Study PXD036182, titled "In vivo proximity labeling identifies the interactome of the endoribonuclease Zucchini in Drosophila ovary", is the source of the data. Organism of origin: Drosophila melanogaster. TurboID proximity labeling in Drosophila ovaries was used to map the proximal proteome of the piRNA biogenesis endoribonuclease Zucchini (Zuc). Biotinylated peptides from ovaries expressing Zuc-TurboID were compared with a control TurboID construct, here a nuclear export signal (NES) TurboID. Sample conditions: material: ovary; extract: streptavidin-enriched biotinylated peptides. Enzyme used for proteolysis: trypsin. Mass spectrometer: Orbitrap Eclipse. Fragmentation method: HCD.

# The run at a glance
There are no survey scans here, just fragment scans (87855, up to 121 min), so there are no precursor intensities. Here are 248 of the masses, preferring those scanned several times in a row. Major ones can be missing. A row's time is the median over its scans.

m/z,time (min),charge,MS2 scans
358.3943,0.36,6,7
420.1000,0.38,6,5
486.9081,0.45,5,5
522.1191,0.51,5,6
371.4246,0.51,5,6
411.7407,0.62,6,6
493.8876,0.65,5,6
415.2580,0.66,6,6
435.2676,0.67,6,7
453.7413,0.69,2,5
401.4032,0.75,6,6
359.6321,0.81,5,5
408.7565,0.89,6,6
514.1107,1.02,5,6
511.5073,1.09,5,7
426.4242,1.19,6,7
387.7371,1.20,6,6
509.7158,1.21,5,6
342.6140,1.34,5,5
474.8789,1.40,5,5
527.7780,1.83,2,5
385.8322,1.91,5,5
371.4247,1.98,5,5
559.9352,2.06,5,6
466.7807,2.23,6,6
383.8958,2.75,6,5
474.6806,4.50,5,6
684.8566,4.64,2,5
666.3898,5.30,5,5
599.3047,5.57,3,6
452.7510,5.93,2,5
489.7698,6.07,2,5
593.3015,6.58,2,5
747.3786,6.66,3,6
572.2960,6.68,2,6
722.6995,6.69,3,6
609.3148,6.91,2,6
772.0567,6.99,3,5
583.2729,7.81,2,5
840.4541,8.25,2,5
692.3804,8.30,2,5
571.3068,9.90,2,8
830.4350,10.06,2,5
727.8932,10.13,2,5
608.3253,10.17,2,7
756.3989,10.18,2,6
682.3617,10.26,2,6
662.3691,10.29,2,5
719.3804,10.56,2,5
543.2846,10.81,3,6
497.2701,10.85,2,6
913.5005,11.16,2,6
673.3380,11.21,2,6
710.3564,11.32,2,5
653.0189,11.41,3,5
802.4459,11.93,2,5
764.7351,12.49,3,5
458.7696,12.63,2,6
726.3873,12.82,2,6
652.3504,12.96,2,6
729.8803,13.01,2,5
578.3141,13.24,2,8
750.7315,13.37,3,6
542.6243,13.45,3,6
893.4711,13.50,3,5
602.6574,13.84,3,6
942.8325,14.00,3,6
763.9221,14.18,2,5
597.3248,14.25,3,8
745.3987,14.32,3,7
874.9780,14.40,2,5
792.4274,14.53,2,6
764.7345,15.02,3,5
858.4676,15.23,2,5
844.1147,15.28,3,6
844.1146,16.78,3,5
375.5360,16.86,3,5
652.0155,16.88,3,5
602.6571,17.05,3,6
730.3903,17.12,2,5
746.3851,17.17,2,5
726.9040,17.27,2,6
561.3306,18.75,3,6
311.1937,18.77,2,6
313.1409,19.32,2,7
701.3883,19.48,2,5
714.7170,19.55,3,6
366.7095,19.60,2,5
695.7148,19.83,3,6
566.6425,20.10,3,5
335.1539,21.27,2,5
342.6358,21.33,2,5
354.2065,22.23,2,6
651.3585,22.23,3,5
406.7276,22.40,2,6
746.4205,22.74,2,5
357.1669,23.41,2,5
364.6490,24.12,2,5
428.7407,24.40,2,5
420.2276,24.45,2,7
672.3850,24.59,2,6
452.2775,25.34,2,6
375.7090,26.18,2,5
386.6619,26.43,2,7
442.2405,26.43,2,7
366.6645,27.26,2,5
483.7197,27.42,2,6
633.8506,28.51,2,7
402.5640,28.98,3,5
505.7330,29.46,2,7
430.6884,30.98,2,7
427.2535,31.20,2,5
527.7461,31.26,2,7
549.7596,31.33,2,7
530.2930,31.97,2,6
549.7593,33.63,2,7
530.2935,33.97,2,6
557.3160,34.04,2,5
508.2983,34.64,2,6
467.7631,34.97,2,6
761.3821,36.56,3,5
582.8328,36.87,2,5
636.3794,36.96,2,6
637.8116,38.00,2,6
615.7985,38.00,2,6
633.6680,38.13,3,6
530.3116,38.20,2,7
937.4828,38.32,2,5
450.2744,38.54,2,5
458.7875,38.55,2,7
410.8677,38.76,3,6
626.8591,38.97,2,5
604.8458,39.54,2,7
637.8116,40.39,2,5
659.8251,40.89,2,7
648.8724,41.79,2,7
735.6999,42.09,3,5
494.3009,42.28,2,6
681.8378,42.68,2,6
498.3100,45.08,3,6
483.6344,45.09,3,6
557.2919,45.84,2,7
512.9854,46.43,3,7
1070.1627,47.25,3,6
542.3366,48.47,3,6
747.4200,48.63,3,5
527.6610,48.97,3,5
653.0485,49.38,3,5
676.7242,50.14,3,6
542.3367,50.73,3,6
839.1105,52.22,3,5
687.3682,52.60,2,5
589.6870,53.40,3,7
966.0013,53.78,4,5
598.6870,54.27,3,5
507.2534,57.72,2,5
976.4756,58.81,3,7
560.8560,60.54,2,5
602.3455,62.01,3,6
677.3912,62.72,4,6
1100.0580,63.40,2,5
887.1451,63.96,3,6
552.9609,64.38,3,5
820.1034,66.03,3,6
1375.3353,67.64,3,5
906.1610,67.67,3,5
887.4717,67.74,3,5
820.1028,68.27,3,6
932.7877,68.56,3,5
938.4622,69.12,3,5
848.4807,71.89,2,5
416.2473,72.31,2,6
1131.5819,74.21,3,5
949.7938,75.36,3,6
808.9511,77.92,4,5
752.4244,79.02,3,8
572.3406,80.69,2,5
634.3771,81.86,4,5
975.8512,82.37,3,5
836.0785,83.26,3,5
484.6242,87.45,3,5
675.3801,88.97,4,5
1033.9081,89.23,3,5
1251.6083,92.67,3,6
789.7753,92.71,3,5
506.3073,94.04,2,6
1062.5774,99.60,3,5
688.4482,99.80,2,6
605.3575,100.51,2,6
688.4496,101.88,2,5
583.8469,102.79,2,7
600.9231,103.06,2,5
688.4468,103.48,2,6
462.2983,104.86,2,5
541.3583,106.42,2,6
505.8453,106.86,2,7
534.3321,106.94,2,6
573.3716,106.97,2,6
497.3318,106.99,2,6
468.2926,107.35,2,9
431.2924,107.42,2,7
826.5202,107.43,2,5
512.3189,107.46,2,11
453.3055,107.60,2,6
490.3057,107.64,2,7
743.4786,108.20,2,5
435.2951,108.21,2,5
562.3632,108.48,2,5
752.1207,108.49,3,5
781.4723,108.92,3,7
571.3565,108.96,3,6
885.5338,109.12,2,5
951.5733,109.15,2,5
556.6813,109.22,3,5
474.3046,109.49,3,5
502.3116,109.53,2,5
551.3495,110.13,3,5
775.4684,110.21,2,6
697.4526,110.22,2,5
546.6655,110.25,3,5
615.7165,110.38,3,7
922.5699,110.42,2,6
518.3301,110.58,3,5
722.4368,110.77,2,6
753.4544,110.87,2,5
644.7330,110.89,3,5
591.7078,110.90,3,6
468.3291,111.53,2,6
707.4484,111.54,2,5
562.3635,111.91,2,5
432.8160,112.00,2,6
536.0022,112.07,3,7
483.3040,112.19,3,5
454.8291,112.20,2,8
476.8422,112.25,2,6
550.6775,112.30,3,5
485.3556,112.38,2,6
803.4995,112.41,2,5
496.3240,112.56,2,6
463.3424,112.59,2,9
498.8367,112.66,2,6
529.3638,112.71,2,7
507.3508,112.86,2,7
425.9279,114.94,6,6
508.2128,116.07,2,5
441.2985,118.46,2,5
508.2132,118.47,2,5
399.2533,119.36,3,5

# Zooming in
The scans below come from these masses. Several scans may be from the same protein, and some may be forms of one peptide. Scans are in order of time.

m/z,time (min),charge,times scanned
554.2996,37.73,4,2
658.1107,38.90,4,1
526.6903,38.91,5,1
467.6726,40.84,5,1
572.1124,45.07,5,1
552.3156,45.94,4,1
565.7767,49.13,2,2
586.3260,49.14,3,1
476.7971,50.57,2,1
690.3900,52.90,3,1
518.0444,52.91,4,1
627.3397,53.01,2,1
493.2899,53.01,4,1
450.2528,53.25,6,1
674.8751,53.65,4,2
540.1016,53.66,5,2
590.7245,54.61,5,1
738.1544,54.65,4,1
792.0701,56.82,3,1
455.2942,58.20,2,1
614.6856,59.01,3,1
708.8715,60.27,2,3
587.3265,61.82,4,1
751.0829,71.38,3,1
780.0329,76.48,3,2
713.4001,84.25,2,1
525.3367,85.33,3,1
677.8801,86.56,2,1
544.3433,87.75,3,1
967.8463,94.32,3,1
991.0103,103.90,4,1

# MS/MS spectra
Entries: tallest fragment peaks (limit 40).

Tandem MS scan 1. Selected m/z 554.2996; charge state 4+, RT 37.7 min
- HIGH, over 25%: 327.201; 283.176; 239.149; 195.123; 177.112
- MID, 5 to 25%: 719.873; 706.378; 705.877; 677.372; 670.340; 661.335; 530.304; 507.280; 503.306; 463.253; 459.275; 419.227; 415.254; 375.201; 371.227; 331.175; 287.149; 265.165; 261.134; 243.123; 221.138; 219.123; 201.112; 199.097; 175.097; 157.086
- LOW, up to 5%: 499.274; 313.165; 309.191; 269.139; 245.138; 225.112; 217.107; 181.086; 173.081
What each peak is: b12++ = 670.340, y5+ = 530.304, y6+ = 677.372, b13++ = 719.873, b12-H2O++ = 661.335
Likeliest peptide: AVVDQRLHFESGVVFANGIR
Reliability: fairly high, 90%
Protein: RE21095p (GstE6, Q7JZM3)

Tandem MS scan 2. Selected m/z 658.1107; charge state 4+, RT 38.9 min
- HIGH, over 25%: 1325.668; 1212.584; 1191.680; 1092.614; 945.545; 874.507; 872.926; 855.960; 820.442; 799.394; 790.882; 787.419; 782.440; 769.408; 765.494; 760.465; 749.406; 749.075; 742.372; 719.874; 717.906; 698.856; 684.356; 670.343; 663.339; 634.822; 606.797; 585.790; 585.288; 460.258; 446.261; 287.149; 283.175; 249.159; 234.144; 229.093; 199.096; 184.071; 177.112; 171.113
Compared with scan 1, the neutral mass is about 415.24 Da heavier. The peaks in common include that scan's b12++ and b13++. Shifted by that mass: scan 1's y5+ to 945.545 (y9+ here), y6+ to 1092.614 (y10+ here).
What each peak is: y10+ = 1092.614, y22+++ = 820.442, b13++ = 719.874, y8+ = 874.507, b2+ = 171.113, b14++ = 769.408, y9+ = 945.545, b12++ = 670.343, y21+++ = 787.419, y20+++ iso1 = 749.406, b8++ = 460.258, y2+ = 234.144, y7+ = 760.465, y20+++ = 749.075, y14++ = 717.906, y11+ = 1191.680, y16++ = 855.960
Likeliest peptide: AVVDQRLHFESGVVFANGIRSISK
Reliability: high, 99%
Protein: RE21095p (GstE6, Q7JZM3)

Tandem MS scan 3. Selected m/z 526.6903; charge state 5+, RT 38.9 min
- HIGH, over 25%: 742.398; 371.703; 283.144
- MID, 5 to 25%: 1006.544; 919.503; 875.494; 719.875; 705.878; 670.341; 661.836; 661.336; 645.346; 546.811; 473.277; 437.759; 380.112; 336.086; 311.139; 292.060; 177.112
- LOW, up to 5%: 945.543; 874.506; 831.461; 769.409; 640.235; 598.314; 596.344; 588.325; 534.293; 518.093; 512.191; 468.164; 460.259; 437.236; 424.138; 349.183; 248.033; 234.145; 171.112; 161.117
Same neutral mass as scan 2, in a different charge state and at about the same time. The peaks in common include that scan's b2+, b8++, b12++, b13++, b14++, y2+, y8+ and y9+.
What each peak is: b12++ = 670.341, y10++ = 546.811, y9++ = 473.277, b13++ = 719.875, b12-H2O++ iso1 = 661.836, b12-H2O++ = 661.336, b8+ = 919.503, y8++ = 437.759, y11++ = 596.344, y8+ = 874.506, y9+ = 945.543, b10++ = 598.314, y2+ = 234.145, b2+ = 171.112, b8++ = 460.259, b14++ = 769.409
Likeliest peptide: AVVDQRLHFESGVVFANGIRSISK
Reliability: fairly high, 90%
Protein: RE21095p (GstE6, Q7JZM3)

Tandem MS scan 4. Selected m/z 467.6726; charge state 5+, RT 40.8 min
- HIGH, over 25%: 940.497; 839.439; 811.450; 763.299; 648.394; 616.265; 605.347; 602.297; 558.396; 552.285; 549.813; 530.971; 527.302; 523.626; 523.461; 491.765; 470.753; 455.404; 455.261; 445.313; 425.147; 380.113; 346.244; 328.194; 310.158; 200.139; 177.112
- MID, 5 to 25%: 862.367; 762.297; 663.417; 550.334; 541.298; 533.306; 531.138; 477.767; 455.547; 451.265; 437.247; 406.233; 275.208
What each peak is: y4+ = 445.313, b8++ = 470.753, b6+ = 648.394, y3+ = 346.244, b14++ = 839.439, b8+ = 940.497, b9++ = 552.285, b7+ = 811.450, y5+ = 558.396, y2+ = 275.208, b7++ = 406.233
Likeliest peptide: AHRVAIYEYLFKEGVIVAKK
Reliability: fairly high, 90%
Protein: Small ribosomal subunit protein eS10B (RpS10b, Q9VWG3)

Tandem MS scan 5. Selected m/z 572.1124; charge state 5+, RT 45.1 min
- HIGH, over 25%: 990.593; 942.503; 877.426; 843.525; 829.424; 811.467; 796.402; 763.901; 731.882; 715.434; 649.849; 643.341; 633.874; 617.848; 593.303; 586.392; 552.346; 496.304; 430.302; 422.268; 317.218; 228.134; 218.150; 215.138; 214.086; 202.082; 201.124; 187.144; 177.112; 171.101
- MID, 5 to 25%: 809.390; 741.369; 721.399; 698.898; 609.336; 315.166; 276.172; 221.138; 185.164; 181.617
What each peak is: y7+ = 715.434, y2+ = 218.150, y11++ = 633.874, y9+ = 990.593, y3+ = 317.218, y8+ = 843.525, y6+ = 586.392, y10++ = 552.346, b11++ = 649.849, y4+ = 430.302, y2-NH3+ = 201.124, b10++ = 593.303, b14++ = 877.426, y8++ = 422.268, FK internal = 276.172, KEG internal = 315.166
Likeliest peptide: M[+15.9949]FMPKAHRVAIYEYLFKEGVIVAK
Reliability: low, 45%
Next best: MFM[+15.9949]PKAHRVAIYEYLFKEGVIVAK - low, 40%
Same sequence; the site is what is uncertain.
Protein: Small ribosomal subunit protein eS10B (RpS10b, Q9VWG3)

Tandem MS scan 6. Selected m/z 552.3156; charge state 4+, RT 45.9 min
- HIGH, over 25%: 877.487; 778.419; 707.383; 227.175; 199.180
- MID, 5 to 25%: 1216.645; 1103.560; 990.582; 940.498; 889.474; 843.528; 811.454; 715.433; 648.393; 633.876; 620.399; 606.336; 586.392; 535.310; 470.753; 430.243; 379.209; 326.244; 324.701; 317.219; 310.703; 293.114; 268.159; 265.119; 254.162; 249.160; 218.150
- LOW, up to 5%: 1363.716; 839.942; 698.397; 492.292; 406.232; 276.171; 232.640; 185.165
Against scan 4, this peptide measures about 128.09 Da lighter. Recurring here: scan 4's b6+, b7+, b7++, b8+ and b8++. Moved by the same mass: that scan's y3+ to 218.150 (y2+ here), y4+ to 317.219 (y3+ here).
What each peak is: b5+ = 535.310, b6+ = 648.393, y7+ = 715.433, b8+ = 940.498, b8++ = 470.753, y2+ = 218.150, y8+ = 843.528, b5++ = 268.159, y6+ = 586.392, y11++ = 633.876, y3+ = 317.219, a6+ = 620.399, b9+ = 1103.560, b10+ = 1216.645, b7+ = 811.454, b6++ = 324.701, b7++ = 406.232, y12++ = 698.397, b4++ = 232.640, b11+ = 1363.716
Likeliest peptide: AHRVAIYEYLFKEGVIVAK
Reliability: high, 99%
Protein: Small ribosomal subunit protein eS10B (RpS10b, Q9VWG3)
Looks chimeric with: ILVATNLFGR, charge 2, m/z 552.33; its peaks: b2+ = 227.175, b3+ = 326.244, y3+ = 379.209, y4+ = 492.292, y5+ = 606.336, y6+ = 707.383, y7+ = 778.419, y8+ = 877.487

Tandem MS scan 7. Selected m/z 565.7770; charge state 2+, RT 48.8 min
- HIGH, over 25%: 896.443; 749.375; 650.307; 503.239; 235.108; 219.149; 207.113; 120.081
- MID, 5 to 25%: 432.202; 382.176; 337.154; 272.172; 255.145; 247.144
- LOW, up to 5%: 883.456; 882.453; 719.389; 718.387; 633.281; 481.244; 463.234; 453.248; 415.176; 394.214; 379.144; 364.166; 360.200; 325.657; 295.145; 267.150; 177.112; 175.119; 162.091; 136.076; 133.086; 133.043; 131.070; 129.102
What each peak is: y5+ = 650.307, a2+ = 207.113, y6+ = 749.375, y7+ = 896.443, F immonium = 120.081, b2+ = 235.108, y4+ = 503.239, FV-CO internal = 219.149, b3+ = 382.176, y3+ = 432.202, FV internal = 247.144, y2-NH3+ = 255.145, y2+ = 272.172, y3-NH3+ = 415.176, y1+ = 175.119, y5-NH3+ = 633.281, FF-CO internal = 267.150, b3-H2O+ = 364.166, FF internal = 295.145, b4+ = 481.244, y5++ = 325.657, b4-H2O+ = 463.234, FAC[+57.0215] internal = 379.144, FFV internal = 394.214, C(cam) immonium = 133.043, a4+ = 453.248
Likeliest peptide: SFFVFAC[+57.0215]PR
Reliability: high, 99%
Protein: Eukaryotic translation initiation factor 3 subunit L (eIF3l, Q9VTU4)

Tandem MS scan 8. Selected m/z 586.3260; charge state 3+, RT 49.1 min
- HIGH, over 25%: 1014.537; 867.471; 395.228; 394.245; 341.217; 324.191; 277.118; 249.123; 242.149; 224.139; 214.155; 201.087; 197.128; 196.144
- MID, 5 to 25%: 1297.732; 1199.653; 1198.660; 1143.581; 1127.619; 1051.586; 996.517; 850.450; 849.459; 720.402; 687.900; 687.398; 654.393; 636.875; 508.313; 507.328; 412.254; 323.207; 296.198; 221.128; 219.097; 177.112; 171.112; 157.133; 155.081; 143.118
What each peak is: y2-H2O+ = 201.087, b3-NH3+ = 324.191, b4-NH3+ = 395.228, a2+ = 214.155, b4-H2O+ = 394.245, b2-H2O+ = 224.139, FT internal = 249.123, b2+ = 242.149, FE internal = 277.118, b3+ = 341.217, b3-H2O+ = 323.207, b5-H2O+ = 507.328, FT-CO internal = 221.128, b5-NH3+ = 508.313, VA-CO internal = 143.118, b4+ = 412.254, b12-NH3++ = 687.900, VA internal = 171.112, b12-H2O++ = 687.398, y2+ = 219.097, b11-H2O++ = 636.875, b6-H2O+ = 654.393
Likeliest peptide: QLVAIFKKTNFTFEA
Reliability: fairly high, 90%
Protein: RE21095p (GstE6, Q7JZM3)

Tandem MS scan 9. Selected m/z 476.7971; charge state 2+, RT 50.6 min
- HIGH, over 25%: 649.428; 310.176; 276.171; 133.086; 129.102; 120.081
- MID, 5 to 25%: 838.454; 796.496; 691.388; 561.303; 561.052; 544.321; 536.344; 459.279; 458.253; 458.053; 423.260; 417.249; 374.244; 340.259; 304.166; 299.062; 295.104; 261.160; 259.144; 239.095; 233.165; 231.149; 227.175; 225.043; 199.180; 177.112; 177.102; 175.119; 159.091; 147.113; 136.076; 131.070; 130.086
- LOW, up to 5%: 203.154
What each peak is: a1+ = 129.102, F immonium = 120.081, y5+ = 649.428, a2+ = 276.171, y2+ = 310.176, y6+ = 796.496, y3+ = 423.260, FL internal = 261.160, y4+ = 536.344, LI internal = 227.175, y1+ = 147.113, FL-CO internal = 233.165, FLI internal = 374.244, b3+ = 417.249, LIL internal = 340.259, Y immonium = 136.076, y1-NH3+ = 130.086, b2+ = 304.166, LI-CO internal = 199.180
Likeliest peptide: [+57.0215]-VFLILYK
Reliability: fairly high, 85%
Next best: other - very low, 15%
Protein: Eukaryotic translation initiation factor 3 subunit L (eIF3l, Q9VTU4)

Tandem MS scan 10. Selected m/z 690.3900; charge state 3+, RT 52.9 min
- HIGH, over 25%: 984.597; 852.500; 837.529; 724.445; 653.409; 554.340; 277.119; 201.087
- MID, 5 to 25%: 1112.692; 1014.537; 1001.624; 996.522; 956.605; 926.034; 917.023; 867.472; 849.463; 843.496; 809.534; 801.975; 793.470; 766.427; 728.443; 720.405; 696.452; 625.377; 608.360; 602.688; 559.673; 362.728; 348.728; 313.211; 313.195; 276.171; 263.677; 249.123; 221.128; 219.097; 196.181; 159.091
Against scan 8, this peptide measures about 312.19 Da heavier. The peaks in common include scan 8's y2+. Shifted by that mass: scan 8's b2+ to 554.340 (b5+ here), b3+ to 653.409 (b6+ here), b4+ to 724.445 (b7+ here).
What each peak is: b7+ = 724.445, b8+ = 837.529, y2-H2O+ = 201.087, b6+ = 653.409, b5+ = 554.340, FE internal = 277.119, b9+ = 984.597, b15++ = 852.500, FT internal = 249.123, b16++ = 926.034, a8+ = 809.534, b10+ = 1112.692, FT-CO internal = 221.128, b14++ = 801.975, b15-H2O++ = 843.496, y2+ = 219.097, b7++ = 362.728, b3+ = 313.195, b16-H2O++ = 917.023, b13++ = 728.443, FK internal = 276.171, a7+ = 696.452, a9+ = 956.605, b14-NH3++ = 793.470
Likeliest peptide: GVRQLVAIFKKTNFTFEA
Reliability: high, 99%
Protein: RE21095p (GstE6, Q7JZM3)

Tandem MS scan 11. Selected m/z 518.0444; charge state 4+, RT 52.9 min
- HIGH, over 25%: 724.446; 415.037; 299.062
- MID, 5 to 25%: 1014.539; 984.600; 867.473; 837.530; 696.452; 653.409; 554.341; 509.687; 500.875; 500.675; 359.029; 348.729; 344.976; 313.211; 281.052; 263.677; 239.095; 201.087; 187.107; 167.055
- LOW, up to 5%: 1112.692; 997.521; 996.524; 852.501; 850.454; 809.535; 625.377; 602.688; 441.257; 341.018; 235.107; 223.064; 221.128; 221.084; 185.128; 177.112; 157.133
The same neutral mass as scan 10, in a different charge state and at about the same time. Recurring here: that scan's b5+, b6+, b7+, b8+, b9+, b10+ and b15++.
What each peak is: b7+ = 724.446, b5+ = 554.341, b8+ = 837.530, y2-H2O+ = 201.087, b6+ = 653.409, b9+ = 984.600, a7+ = 696.452, b4+ = 441.257, a8+ = 809.535, b10+ = 1112.692, b15++ = 852.501
Likeliest peptide: GVRQLVAIFKKTNFTFEA
Reliability: fairly high, 90%
Protein: RE21095p (GstE6, Q7JZM3)

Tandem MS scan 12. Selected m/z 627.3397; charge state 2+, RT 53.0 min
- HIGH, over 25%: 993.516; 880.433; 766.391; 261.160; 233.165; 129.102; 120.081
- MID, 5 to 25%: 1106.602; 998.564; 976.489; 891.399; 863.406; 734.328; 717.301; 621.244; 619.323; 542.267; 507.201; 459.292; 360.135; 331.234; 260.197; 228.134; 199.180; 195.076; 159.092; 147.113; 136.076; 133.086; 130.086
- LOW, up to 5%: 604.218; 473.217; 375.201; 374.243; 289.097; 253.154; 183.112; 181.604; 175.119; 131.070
What each peak is: a2+ = 233.165, y7+ = 880.433, y8+ = 993.516, F immonium = 120.081, b2+ = 261.160, y6+ = 766.391, y1-H2O+ = 129.102, y5+ = 619.323, y1+ = 147.113, y7-NH3+ = 863.406, y4+ = 459.292, y3+ = 331.234, y9+ = 1106.602, IN internal = 228.134, y1-NH3+ = 130.086, y2+ = 260.197, FC[+57.0215]QA internal = 507.201, C[+57.0215]QA internal = 360.135, C[+57.0215]QAI internal = 473.217, b3+ = 374.243, C[+57.0215]Q internal = 289.097, INF internal = 375.201
Likeliest peptide: FLINFC[+57.0215]QAIK
Reliability: high, 99%
Protein: Eukaryotic translation initiation factor 3 subunit L (eIF3l, Q9VTU4)

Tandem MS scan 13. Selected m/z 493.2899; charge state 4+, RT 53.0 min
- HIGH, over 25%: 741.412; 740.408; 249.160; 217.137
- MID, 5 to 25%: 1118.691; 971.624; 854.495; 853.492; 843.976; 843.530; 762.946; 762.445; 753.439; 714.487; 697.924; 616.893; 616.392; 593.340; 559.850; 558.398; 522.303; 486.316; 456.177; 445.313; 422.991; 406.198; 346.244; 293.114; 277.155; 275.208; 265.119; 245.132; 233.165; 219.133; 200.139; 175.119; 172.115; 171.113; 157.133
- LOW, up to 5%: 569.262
Relative to scan 4, this peptide measures about 364.20 Da lighter. The peaks in common include that scan's y2+, y3+, y4+ and y5+.
What each peak is: y13++ iso1 = 762.946, y14++ = 843.976, y4+ = 445.313, y12++ = 697.924, b2+ = 171.113, y8+ = 843.530, y3+ = 346.244, y13++ = 762.445, y9+ = 971.624, y10++ = 559.850, y2+ = 275.208, y10+ = 1118.691, y5+ = 558.398, y7+ = 714.487, y9++ = 486.316, YEY internal = 456.177, y11++ iso1 = 616.893, y11++ = 616.392, IYE internal = 406.198, y13-H2O++ = 753.439, IYEY internal = 569.262
Likeliest peptide: VAIYEYLFKEGVIVAKK
Reliability: medium, 65%
Next best: VAIYEYLFKEGVLVAKK - very low, 35%
Leucine and isoleucine cannot be told apart here.
Protein: Small ribosomal subunit protein eS10B (RpS10b, Q9VWG3) (or a close relative)

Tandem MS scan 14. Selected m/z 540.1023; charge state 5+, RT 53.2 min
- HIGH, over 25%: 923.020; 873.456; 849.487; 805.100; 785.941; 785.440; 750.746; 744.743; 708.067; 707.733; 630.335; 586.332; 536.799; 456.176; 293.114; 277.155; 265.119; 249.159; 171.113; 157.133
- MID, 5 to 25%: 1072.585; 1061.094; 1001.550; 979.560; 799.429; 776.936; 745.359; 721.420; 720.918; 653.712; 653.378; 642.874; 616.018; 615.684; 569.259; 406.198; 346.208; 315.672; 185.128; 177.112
What each peak is: y18+++ iso1 = 708.067, y20+++ = 805.100, IY-CO internal = 249.159, YE-CO internal = 265.119, AI-CO internal = 157.133, YE internal = 293.114, y18+++ = 707.733, b2+ = 171.113, y16++ = 923.020, y19+++ = 750.746, y7+ = 873.456, y14++ iso1 = 785.941, y15++ = 849.487, y14++ = 785.440, YEY internal = 456.176, y10++ = 586.332, y5+ = 630.335, IY internal = 277.155, y9++ = 536.799, y9+ = 1072.585, y17+++ iso1 = 653.712, y17++ = 979.560, y13++ iso1 = 721.420, y18++ = 1061.094, y13++ = 720.918, y16+++ iso1 = 616.018, y3+ = 346.208, y6+ = 745.359, IYE internal = 406.198, y8+ = 1001.550, y17+++ = 653.378, AI internal = 185.128, y11++ = 642.874, y16+++ = 615.684, y5++ = 315.672, IYEY internal = 569.259
Likeliest peptide: VAIYEYLFKEGVIVAKKDFHAQK
Reliability: high, 99%
Protein: Small ribosomal subunit protein eS10B (RpS10b, Q9VWG3)

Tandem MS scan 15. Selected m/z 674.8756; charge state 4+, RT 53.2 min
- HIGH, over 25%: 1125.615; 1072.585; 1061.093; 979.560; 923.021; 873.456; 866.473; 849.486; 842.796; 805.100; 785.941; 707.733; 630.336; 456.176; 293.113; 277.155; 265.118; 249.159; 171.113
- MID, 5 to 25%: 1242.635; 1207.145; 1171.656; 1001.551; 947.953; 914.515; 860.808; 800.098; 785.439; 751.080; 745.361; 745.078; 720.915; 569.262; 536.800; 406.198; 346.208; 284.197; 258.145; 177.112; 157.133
The same neutral mass as scan 14, at another charge and at about the same time. Shared peaks include that scan's y13++, y14++, y15++, y16++, y17++, y18++, y18+++ and y20+++.
What each peak is: y20+++ = 805.100, b2+ = 171.113, y16++ = 923.021, y21+++ = 842.796, y7+ = 873.456, IY-CO internal = 249.159, y22+++ = 866.473, y18++ = 1061.093, YE internal = 293.113, y19++ = 1125.615, y15++ = 849.486, y17++ = 979.560, IY internal = 277.155, y9+ = 1072.585, y18+++ = 707.733, YEY internal = 456.176, y5+ = 630.336, YE-CO internal = 265.118, y6+ = 745.361, y9++ = 536.800, y14++ = 785.439, IYE internal = 406.198, IYEY internal = 569.262, y8+ = 1001.551, y20++ = 1207.145, y10+ = 1171.656, y2-NH3+ = 258.145, b3+ = 284.197, y13++ = 720.915, y3+ = 346.208, y16-NH3++ = 914.515
Likeliest peptide: VAIYEYLFKEGVIVAKKDFHAQK
Reliability: high, 99%
Protein: Small ribosomal subunit protein eS10B (RpS10b, Q9VWG3)

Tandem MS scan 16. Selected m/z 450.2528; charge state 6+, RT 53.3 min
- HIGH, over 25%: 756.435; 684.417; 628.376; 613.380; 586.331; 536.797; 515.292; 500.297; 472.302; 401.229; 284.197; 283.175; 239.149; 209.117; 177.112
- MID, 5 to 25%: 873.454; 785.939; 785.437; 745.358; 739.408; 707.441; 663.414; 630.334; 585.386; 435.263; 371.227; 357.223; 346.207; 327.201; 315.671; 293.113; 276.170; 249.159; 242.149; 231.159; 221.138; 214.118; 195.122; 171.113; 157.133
The same neutral mass as scan 15, at another charge and at about the same time. The peaks in common include that scan's b2+, b3+, y3+, y5+, y6+, y7+, y9++ and y14++.
What each peak is: b3+ = 284.197, y9++ = 536.797, y10++ = 586.331, y5++ = 315.671, b2+ = 171.113, y14++ iso1 = 785.939, y7+ = 873.454, y3+ = 346.207, y6+ = 745.358, y5+ = 630.334, y14++ = 785.437
Likeliest peptide: VAIYEYLFKEGVIVAKKDFHAQK
Reliability: fairly high, 90%
Protein: Small ribosomal subunit protein eS10B (RpS10b, Q9VWG3)

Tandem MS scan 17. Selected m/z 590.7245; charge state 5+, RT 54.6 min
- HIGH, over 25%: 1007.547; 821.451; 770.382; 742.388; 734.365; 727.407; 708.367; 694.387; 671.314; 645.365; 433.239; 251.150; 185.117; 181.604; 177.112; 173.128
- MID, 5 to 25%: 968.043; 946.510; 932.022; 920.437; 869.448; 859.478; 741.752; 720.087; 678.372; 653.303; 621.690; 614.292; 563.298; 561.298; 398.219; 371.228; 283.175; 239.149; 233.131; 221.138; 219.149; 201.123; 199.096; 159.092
What each peak is: b7+ = 770.382, b6+ = 671.314, y19+++ = 694.387, y6+ = 708.367, y7+ = 821.451, y9+ = 1007.547, b2+ = 251.150, y18+++ = 645.365, y20+++ = 727.407, SI-CO internal = 173.128, y4+ = 433.239, a7+ = 742.388, b6-H2O+ = 653.303, b8+ = 869.448, y5+ = 561.298, y17++ = 932.022, SI internal = 201.123, b3+ = 398.219, y17+++ = 621.690, b5+ = 614.292
Likeliest peptide: LHFESGVVFANGIRSISKSVLFQGQTK
Reliability: high, 99%
Protein: RE21095p (GstE6, Q7JZM3)

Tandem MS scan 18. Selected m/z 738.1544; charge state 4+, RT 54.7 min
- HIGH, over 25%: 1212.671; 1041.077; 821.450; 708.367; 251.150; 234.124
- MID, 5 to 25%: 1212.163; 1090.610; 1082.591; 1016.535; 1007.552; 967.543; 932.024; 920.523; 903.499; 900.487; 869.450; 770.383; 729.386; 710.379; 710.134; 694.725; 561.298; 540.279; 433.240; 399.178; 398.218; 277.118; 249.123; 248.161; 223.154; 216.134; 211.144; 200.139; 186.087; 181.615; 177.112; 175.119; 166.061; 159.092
The same neutral mass as scan 17, in a different charge state and at about the same time. Recurring here: scan 17's b7+, b8+, y4+, y5+, y6+, y7+, y9+ and y17++.
What each peak is: b2+ = 251.150, y7+ = 821.450, y6+ = 708.367, y19++ = 1041.077, y23++ iso1 = 1212.671, b8+ = 869.450, y9+ = 1007.552, b3+ = 398.218, y20++ = 1090.610, b7+ = 770.383, y25+++ = 900.487, y18++ = 967.543, y4+ = 433.240, y23++ = 1212.163, y5+ = 561.298, y17++ = 932.024, FE internal = 277.118, a2+ = 223.154, y8+ = 920.523, SK internal = 216.134, y2+ = 248.161, FE-CO internal = 249.123, y8-NH3+ = 903.499, AN internal = 186.087
Likeliest peptide: LHFESGVVFANGIRSISKSVLFQGQTK
Reliability: high, 99%
Protein: RE21095p (GstE6, Q7JZM3)

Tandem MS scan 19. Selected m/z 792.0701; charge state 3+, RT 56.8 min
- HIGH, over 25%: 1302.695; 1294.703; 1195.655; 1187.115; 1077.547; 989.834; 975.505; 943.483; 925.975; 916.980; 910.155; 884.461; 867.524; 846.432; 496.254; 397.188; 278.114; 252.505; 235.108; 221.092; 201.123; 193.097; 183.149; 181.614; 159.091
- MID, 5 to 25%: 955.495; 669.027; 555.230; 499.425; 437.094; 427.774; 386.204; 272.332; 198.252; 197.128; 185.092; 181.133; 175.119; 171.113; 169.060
What each peak is: a2+ = 193.097, y16++ = 925.975, b3+ = 278.114, y17++ = 975.505, y11+ = 1302.695, b2+ = 221.092, y19++ = 1077.547, y16-H2O++ = 916.980, y3-H2O+ = 386.204
Likeliest peptide: GYGFVSFNSLTALEKIENEQK
Reliability: fairly high, 90%
Protein: GM17572p (CG33714-RA, C4IXV9)

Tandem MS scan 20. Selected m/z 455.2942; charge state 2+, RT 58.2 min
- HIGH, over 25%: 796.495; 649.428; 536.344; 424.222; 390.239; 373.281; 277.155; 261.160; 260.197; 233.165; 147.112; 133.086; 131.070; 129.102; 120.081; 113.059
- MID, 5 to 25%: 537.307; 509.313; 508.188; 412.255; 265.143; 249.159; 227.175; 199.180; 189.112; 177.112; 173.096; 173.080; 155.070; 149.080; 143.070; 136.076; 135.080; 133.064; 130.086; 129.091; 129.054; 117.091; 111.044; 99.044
What each peak is: a2+ = 233.165, F immonium = 120.081, y5+ = 649.428, IY internal = 277.155, b2+ = 261.160, y4+ = 536.344, y6+ = 796.495, y6-NH3++ = 390.239, y2+ = 260.197, y1+ = 147.112, y1-H2O+ = 129.102, FIY internal = 424.222, y3+ = 373.281, IY-CO internal = 249.159, y1-NH3+ = 130.086, LL-CO internal = 199.180, Y immonium = 136.076, b4+ = 537.307, a4+ = 509.313, LL internal = 227.175
Likeliest peptide: LFIYLLK
Reliability: high, 98%
Protein: Transcription-associated protein 1 (Nipped-A, Q8I8U7)

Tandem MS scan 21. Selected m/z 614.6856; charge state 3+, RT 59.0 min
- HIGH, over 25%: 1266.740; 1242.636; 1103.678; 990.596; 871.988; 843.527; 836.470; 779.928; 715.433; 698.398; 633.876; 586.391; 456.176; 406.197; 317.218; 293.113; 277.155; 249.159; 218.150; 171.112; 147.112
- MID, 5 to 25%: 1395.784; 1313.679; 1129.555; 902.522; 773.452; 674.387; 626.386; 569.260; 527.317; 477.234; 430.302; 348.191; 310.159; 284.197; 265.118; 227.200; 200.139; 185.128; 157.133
Relative to scan 6, the neutral mass is about 364.20 Da lighter. Shared peaks include that scan's y2+, y3+, y6+, y7+, y8+, y11++ and y12++. Moved by the same mass: that scan's b5+ to 171.112 (b2+ here), b6+ to 284.197 (b3+ here).
What each peak is: y13++ = 779.928, b2+ = 171.112, y9+ = 990.596, y2+ = 218.150, YE internal = 293.113, y8+ = 843.527, IY-CO internal = 249.159, y14++ = 836.470, IY internal = 277.155, y10+ = 1103.678, y7+ = 715.433, YEY internal = 456.176, y15++ = 871.988, IYE internal = 406.197, y3+ = 317.218, y12++ = 698.398, y1+ = 147.112, y6+ = 586.391, y11++ = 633.876, y11+ = 1266.740, IYEY internal = 569.260, YE-CO internal = 265.118, y12+ = 1395.784, AI-CO internal = 157.133, y4+ = 430.302, AIYE internal = 477.234, y2-H2O+ = 200.139, b3+ = 284.197, b11+ = 1313.679, AIY internal = 348.191, AI internal = 185.128
Likeliest peptide: VAIYEYLFKEGVIVAK
Reliability: medium, 65%
Next best: VAIYEYLFKEGVLVAK - very low, 35%
Leucine and isoleucine cannot be told apart here.
Protein: Small ribosomal subunit protein eS10B (RpS10b, Q9VWG3) (or a close relative)

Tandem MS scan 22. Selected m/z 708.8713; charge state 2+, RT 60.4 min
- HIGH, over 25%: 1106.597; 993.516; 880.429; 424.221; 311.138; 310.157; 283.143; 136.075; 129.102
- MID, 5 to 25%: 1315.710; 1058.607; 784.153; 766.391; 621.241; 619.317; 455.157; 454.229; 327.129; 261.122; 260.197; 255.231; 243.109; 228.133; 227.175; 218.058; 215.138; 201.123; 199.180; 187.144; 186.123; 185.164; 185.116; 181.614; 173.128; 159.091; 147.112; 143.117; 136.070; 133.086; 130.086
Against scan 12, the neutral mass is about 163.06 Da heavier. Shared peaks include scan 12's y1+, y2+, y5+, y6+, y7+, y8+ and y9+. Moved by the same mass: scan 12's b2+ to 424.221 (b3+ here).
What each peak is: a2+ = 283.143, Y immonium = 136.075, b2+ = 311.138, y7+ = 880.429, y1-H2O+ = 129.102, y8+ = 993.516, y9+ = 1106.597, b3+ = 424.221, y1+ = 147.112, LI-CO internal = 199.180, y5+ = 619.317, y6+ = 766.391, y1-NH3+ = 130.086, LI internal = 227.175, IN internal = 228.133, y2+ = 260.197
Likeliest peptide: YFLINFC[+57.0215]QAIK
Reliability: high, 99%
Protein: Eukaryotic translation initiation factor 3 subunit L (eIF3l, Q9VTU4)

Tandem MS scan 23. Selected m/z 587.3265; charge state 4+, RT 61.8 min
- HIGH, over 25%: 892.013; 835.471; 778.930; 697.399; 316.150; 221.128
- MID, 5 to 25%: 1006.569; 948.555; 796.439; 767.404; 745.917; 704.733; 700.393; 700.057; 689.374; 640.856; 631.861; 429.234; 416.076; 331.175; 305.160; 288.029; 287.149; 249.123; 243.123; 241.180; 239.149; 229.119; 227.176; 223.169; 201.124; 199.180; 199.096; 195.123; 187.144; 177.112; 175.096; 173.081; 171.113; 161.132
What each peak is: a2+ = 221.128, y12++ = 778.930, y13++ = 835.471, y14++ = 892.013, y11++ = 697.399, SDI internal = 316.150, y10++ = 640.856, b2+ = 249.123, SDIL internal = 429.234, y17+++ iso1 = 700.393, y15++ = 948.555, IL-CO internal = 199.180, y17+++ = 700.057, y6+ = 767.404, IL internal = 227.176, DI-CO internal = 201.124, DI internal = 229.119
Likeliest peptide: TFSDILLYIQRTKQLYSTR
Reliability: fairly high, 90%
Protein: Eukaryotic translation initiation factor 3 subunit L (eIF3l, Q9VTU4)

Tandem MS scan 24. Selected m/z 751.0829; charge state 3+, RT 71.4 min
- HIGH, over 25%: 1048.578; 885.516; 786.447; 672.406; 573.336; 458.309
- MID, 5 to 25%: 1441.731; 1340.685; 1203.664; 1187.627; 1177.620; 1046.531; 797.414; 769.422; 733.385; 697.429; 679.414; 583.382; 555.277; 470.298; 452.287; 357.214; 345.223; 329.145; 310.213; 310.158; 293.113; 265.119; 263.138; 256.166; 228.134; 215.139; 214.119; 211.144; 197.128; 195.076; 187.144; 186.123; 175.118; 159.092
What each peak is: y7+ = 786.447, y5+ = 573.336, y8+ = 885.516, y9+ = 1048.578, y4+ = 458.309, y6+ = 672.406, b2+ = 215.139, y11+ = 1340.685, y10+ = 1177.620, b11+ = 1203.664, b2-H2O+ = 197.128, YE internal = 293.113, b3-H2O+ = 310.213, VN internal = 214.119, b5-H2O+ = 452.287, y1+ = 175.118, TY internal = 265.119, b5+ = 470.298, YV internal = 263.138, b7+ = 697.429, a2+ = 187.144, LAA internal = 256.166, NVD internal = 329.145, b7-H2O+ = 679.414, b6+ = 583.382, y3+ = 345.223, y12+ = 1441.731, LN internal = 228.134, y7-NH3+ = 769.422, TLAA internal = 357.214, VN-CO internal = 186.123
Likeliest peptide: LTLAALNLTYEYVNVDIVAR
Reliability: high, 99%
Protein: RE21095p (GstE6, Q7JZM3)

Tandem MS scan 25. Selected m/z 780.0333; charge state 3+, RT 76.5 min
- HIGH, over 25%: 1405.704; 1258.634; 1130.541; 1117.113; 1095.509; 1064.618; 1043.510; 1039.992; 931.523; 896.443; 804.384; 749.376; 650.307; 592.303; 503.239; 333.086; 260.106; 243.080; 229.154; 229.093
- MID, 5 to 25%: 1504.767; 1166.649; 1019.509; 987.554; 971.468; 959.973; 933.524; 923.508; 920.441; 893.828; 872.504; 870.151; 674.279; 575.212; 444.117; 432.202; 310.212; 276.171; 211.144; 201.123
Compared with scan 7, this peptide measures about 1207.54 Da heavier. Recurring here: that scan's y3+, y4+, y5+, y6+ and y7+.
What each peak is: y9+ = 1130.541, y5+ = 650.307, y17++ = 1039.992, y7+ = 896.443, y11+ = 1405.704, y6+ = 749.376, b2+ = 260.106, y8+ = 1043.510, y10+ = 1258.634, y4+ = 503.239, y18-NH3++ = 1095.509, C[+57.0215]GD internal = 333.086, b2-NH3+ = 243.080, y16++ = 959.973, y12+ = 1504.767, FK internal = 276.171, y3+ = 432.202
Likeliest peptide: MQC[+57.0215]GDLEVFKSFFVFAC[+57.0215]PR
Reliability: high, 99%
Protein: Eukaryotic translation initiation factor 3 subunit L (eIF3l, Q9VTU4)

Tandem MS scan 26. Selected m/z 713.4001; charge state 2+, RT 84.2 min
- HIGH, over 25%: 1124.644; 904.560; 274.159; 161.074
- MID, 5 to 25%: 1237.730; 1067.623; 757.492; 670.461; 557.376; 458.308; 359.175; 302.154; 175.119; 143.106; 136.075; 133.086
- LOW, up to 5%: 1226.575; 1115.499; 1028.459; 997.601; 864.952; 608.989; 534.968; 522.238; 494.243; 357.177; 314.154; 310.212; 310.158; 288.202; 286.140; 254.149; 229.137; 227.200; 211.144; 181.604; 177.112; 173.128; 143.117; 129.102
What each peak is: y10+ = 1124.644, a2+ = 274.159, a1+ = 161.074, y8+ = 904.560, y7+ = 757.492, b3+ = 359.175, y11+ = 1237.730, b2+ = 302.154, y9+ = 1067.623, y4+ = 458.308, Y immonium = 136.075, y5+ = 557.376, y6+ = 670.461, y1+ = 175.119, b4+ = 522.238, a4+ = 494.243, y2+ = 288.202
Likeliest peptide: [+57.0215]-MLGYFSLVGLLR
Reliability: medium, 80%
Next best: M[+57.0215]LGYFSLVGLLR - very low, 5%
Same sequence; the site is what is uncertain.
Protein: Eukaryotic translation initiation factor 3 subunit L (eIF3l, Q9VTU4)

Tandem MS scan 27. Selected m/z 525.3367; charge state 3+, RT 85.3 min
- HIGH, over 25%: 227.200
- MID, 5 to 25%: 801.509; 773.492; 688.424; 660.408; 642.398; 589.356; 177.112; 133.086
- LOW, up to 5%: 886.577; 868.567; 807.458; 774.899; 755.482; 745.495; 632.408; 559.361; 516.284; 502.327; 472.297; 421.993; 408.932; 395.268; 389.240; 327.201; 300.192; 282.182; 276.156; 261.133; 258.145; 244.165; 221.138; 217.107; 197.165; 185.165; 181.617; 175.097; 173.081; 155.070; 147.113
What each peak is: y6+ = 688.424, y5+ = 589.356, y7+ = 801.509, b7+ = 773.492, b6+ = 660.408, b6-H2O+ = 642.398, b8+ = 886.577, b7-H2O+ = 755.482, y3+ = 389.240, y2+ = 276.156, LVS-H2O internal = 282.182, y2-H2O+ = 258.145, y4+ = 502.327, y1+ = 147.113, b5+ = 559.361, a7+ = 745.495, b8-H2O+ = 868.567, LVS internal = 300.192
Likeliest peptide: KLFIGTILVSLIEK
Reliability: high, 99%
Protein: Transcription-associated protein 1 (Nipped-A, Q8I8U7)

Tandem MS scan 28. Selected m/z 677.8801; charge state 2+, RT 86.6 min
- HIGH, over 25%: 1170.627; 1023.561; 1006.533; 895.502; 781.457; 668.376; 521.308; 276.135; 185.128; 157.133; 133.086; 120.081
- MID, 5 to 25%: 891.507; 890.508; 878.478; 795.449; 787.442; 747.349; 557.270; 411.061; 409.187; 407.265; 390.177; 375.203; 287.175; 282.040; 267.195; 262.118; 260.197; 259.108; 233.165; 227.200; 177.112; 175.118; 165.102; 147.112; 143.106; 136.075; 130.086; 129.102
What each peak is: F immonium = 120.081, y7+ = 895.502, a2+ = 157.133, FQ internal = 276.135, b2+ = 185.128, y5+ = 668.376, y8-NH3+ = 1006.533, y9+ = 1170.627, y6+ = 781.457, y8+ = 1023.561, y4+ = 521.308, y1-H2O+ = 129.102, y1+ = 147.112, y3+ = 407.265, y7-NH3+ = 878.478, FNF internal = 409.187, NLF internal = 375.203, y2+ = 260.197, FQN internal = 390.177, y1-NH3+ = 130.086, b5-NH3+ = 557.270, FN internal = 262.118
Likeliest peptide: ALFQNLFNFLK
Reliability: high, 99%
Protein: Transcription-associated protein 1 (Nipped-A, Q8I8U7)

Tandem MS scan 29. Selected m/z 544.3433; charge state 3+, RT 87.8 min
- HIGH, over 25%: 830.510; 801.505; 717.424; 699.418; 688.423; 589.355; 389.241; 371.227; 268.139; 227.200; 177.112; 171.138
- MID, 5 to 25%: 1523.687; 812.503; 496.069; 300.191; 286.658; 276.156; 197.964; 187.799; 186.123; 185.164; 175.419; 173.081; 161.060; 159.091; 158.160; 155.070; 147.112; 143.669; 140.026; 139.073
Against scan 27, the neutral mass is about 57.02 Da heavier. Recurring here: that scan's y1+, y2+, y3+, y5+, y6+ and y7+. Shifted by that mass: scan 27's b6+ to 717.424, b7+ to 830.510.
What each peak is: y7+ = 801.505, y6+ = 688.423, y5+ = 589.355, b7+ = 830.510, b6+ = 717.424, y3-H2O+ = 371.227, b6-H2O+ = 699.418, y3+ = 389.241, b7-H2O+ = 812.503, y2+ = 276.156, y1+ = 147.112, LVS internal = 300.191, b1+ = 186.123
Likeliest peptide: [+57.0215]-KLFIGTILVSLIEK
Reliability: low, 55%
Next best: K[+57.0215]LFIGTILVSLIEK - very low, 20%; other - very low, 25%
Same sequence; the site is what is uncertain.
Protein: Transcription-associated protein 1 (Nipped-A, Q8I8U7), if the peptide is right

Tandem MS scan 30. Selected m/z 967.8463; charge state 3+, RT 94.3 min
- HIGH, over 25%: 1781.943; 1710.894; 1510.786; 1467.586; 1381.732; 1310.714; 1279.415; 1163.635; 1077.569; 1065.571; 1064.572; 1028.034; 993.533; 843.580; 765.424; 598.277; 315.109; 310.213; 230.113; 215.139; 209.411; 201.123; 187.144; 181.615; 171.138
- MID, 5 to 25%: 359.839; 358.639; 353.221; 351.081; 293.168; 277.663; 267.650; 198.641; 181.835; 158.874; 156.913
What each peak is: a2+ = 187.144, y10+ = 1163.635, y16+ = 1781.943, b2+ = 215.139, y11+ = 1310.714, y19++ = 1028.034, y13+ = 1510.786, y9+ iso1 = 1065.571, y12+ = 1381.732, y8+ = 993.533, y15+ = 1710.894, y20++ = 1077.569, y6+ = 765.424, y9+ = 1064.572, SL internal = 201.123
Likeliest peptide: TIADFSLVSSVASLEAFVALDTTKYPR
Reliability: fairly high, 90%
Protein: RE21095p (GstE6, Q7JZM3)

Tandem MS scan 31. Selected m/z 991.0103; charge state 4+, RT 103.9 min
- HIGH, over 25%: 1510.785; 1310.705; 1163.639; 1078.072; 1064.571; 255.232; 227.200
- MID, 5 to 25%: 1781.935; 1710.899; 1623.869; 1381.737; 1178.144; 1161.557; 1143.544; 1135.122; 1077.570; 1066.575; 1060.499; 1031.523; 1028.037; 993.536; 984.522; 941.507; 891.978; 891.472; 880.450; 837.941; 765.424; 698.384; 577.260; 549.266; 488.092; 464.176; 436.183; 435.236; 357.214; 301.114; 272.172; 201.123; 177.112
Relative to scan 30, this peptide measures about 1059.50 Da heavier. The peaks in common include that scan's y10+, y11+, y12+, y13+, y15+, y16+, y19++ and y20++.
What each peak is: y9+ = 1064.571, y11+ = 1310.705, y13+ = 1510.785, y10+ = 1163.639, y7+ = 880.450, y12+ = 1381.737, y19++ = 1028.037, y8+ = 993.536, y15+ = 1710.899, y18++ = 984.522, y2+ = 272.172, y6+ = 765.424, b5+ = 577.260, b3+ = 301.114, b11+ = 1161.557, y14+ = 1623.869, b4+ = 464.176, y16+ = 1781.935, y3+ = 435.236, b11-H2O+ = 1143.544, a5+ = 549.266, y16++ = 891.472, SL internal = 201.123, y20++ = 1077.570, a4+ = 436.183, b10+ = 1060.499
Likeliest peptide: GQDYIAGNQLTIADFSLVSSVASLEAFVALDTTKYPR
Reliability: high, 99%
Protein: RE21095p (GstE6, Q7JZM3)

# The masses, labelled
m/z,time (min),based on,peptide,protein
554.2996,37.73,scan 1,AVVDQRLHFESGVVFANGIR,GstE6
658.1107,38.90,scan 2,AVVDQRLHFESGVVFANGIRSISK,GstE6
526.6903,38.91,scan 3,AVVDQRLHFESGVVFANGIRSISK,GstE6
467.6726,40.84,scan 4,AHRVAIYEYLFKEGVIVAKK,RpS10b
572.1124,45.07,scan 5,M[+15.9949]FMPKAHRVAIYEYLFKEGVIVAK (site uncertain),RpS10b
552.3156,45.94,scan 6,AHRVAIYEYLFKEGVIVAK,RpS10b
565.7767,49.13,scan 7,SFFVFAC[+57.0215]PR,eIF3l
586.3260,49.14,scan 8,QLVAIFKKTNFTFEA,GstE6
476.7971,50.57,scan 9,[+57.0215]-VFLILYK,eIF3l
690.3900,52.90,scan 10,GVRQLVAIFKKTNFTFEA,GstE6
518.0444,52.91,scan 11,GVRQLVAIFKKTNFTFEA,GstE6
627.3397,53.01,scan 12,FLINFC[+57.0215]QAIK,eIF3l
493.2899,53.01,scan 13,VAIYEYLFKEGVIVAKK (I or L uncertain),RpS10b (or a close relative)
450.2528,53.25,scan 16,VAIYEYLFKEGVIVAKKDFHAQK,RpS10b
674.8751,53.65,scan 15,VAIYEYLFKEGVIVAKKDFHAQK,RpS10b
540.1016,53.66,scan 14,VAIYEYLFKEGVIVAKKDFHAQK,RpS10b
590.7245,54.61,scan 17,LHFESGVVFANGIRSISKSVLFQGQTK,GstE6
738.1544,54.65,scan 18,LHFESGVVFANGIRSISKSVLFQGQTK,GstE6
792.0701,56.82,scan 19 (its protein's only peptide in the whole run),GYGFVSFNSLTALEKIENEQK,GM17572p (C4IXV9) (rests on one peptide)
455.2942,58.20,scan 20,LFIYLLK,Nipped-A
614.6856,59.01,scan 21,VAIYEYLFKEGVIVAK (I or L uncertain),RpS10b (or a close relative)
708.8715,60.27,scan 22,YFLINFC[+57.0215]QAIK,eIF3l
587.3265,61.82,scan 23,TFSDILLYIQRTKQLYSTR,eIF3l
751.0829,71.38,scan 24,LTLAALNLTYEYVNVDIVAR,GstE6
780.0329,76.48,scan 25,MQC[+57.0215]GDLEVFKSFFVFAC[+57.0215]PR,eIF3l
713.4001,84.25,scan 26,[+57.0215]-MLGYFSLVGLLR (site uncertain),eIF3l
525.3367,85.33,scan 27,KLFIGTILVSLIEK,Nipped-A
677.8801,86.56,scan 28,ALFQNLFNFLK,Nipped-A
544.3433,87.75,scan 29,[+57.0215]-KLFIGTILVSLIEK (uncertain),"Nipped-A, if the peptide is right"
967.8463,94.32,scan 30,TIADFSLVSSVASLEAFVALDTTKYPR,GstE6
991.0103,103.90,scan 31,GQDYIAGNQLTIADFSLVSSVASLEAFVALDTTKYPR,GstE6

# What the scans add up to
- Scans 1, 2, 3, 8, 10, 11, 17, 18, 24, 30 and 31: 8 peptides of RE21095p (GstE6, Q7JZM3). These scans cover residues 29-48, 103-135, 157-193 and 214-231 of its 231 residues.
- Scans 4, 5, 6, 13, 14, 15, 16 and 21: 6 peptides of Small ribosomal subunit protein eS10B (RpS10b, Q9VWG3). These scans cover residues 1-31 of its 160 residues. 2 of the peptides could also come from a close relative.
- Scans 7, 9, 12, 22, 23, 25 and 26: 7 peptides of Eukaryotic translation initiation factor 3 subunit L (eIF3l, Q9VTU4). These scans cover residues 44-54, 97-103, 239-250, 306-324 and 373-391 of its 539 residues.
- Scans 20, 27 and 28: 3 peptides of Transcription-associated protein 1 (Nipped-A, Q8I8U7). These scans cover residues 1125-1135, 1528-1534 and 2266-2279 of its 3790 residues. Scan 29 may belong here too.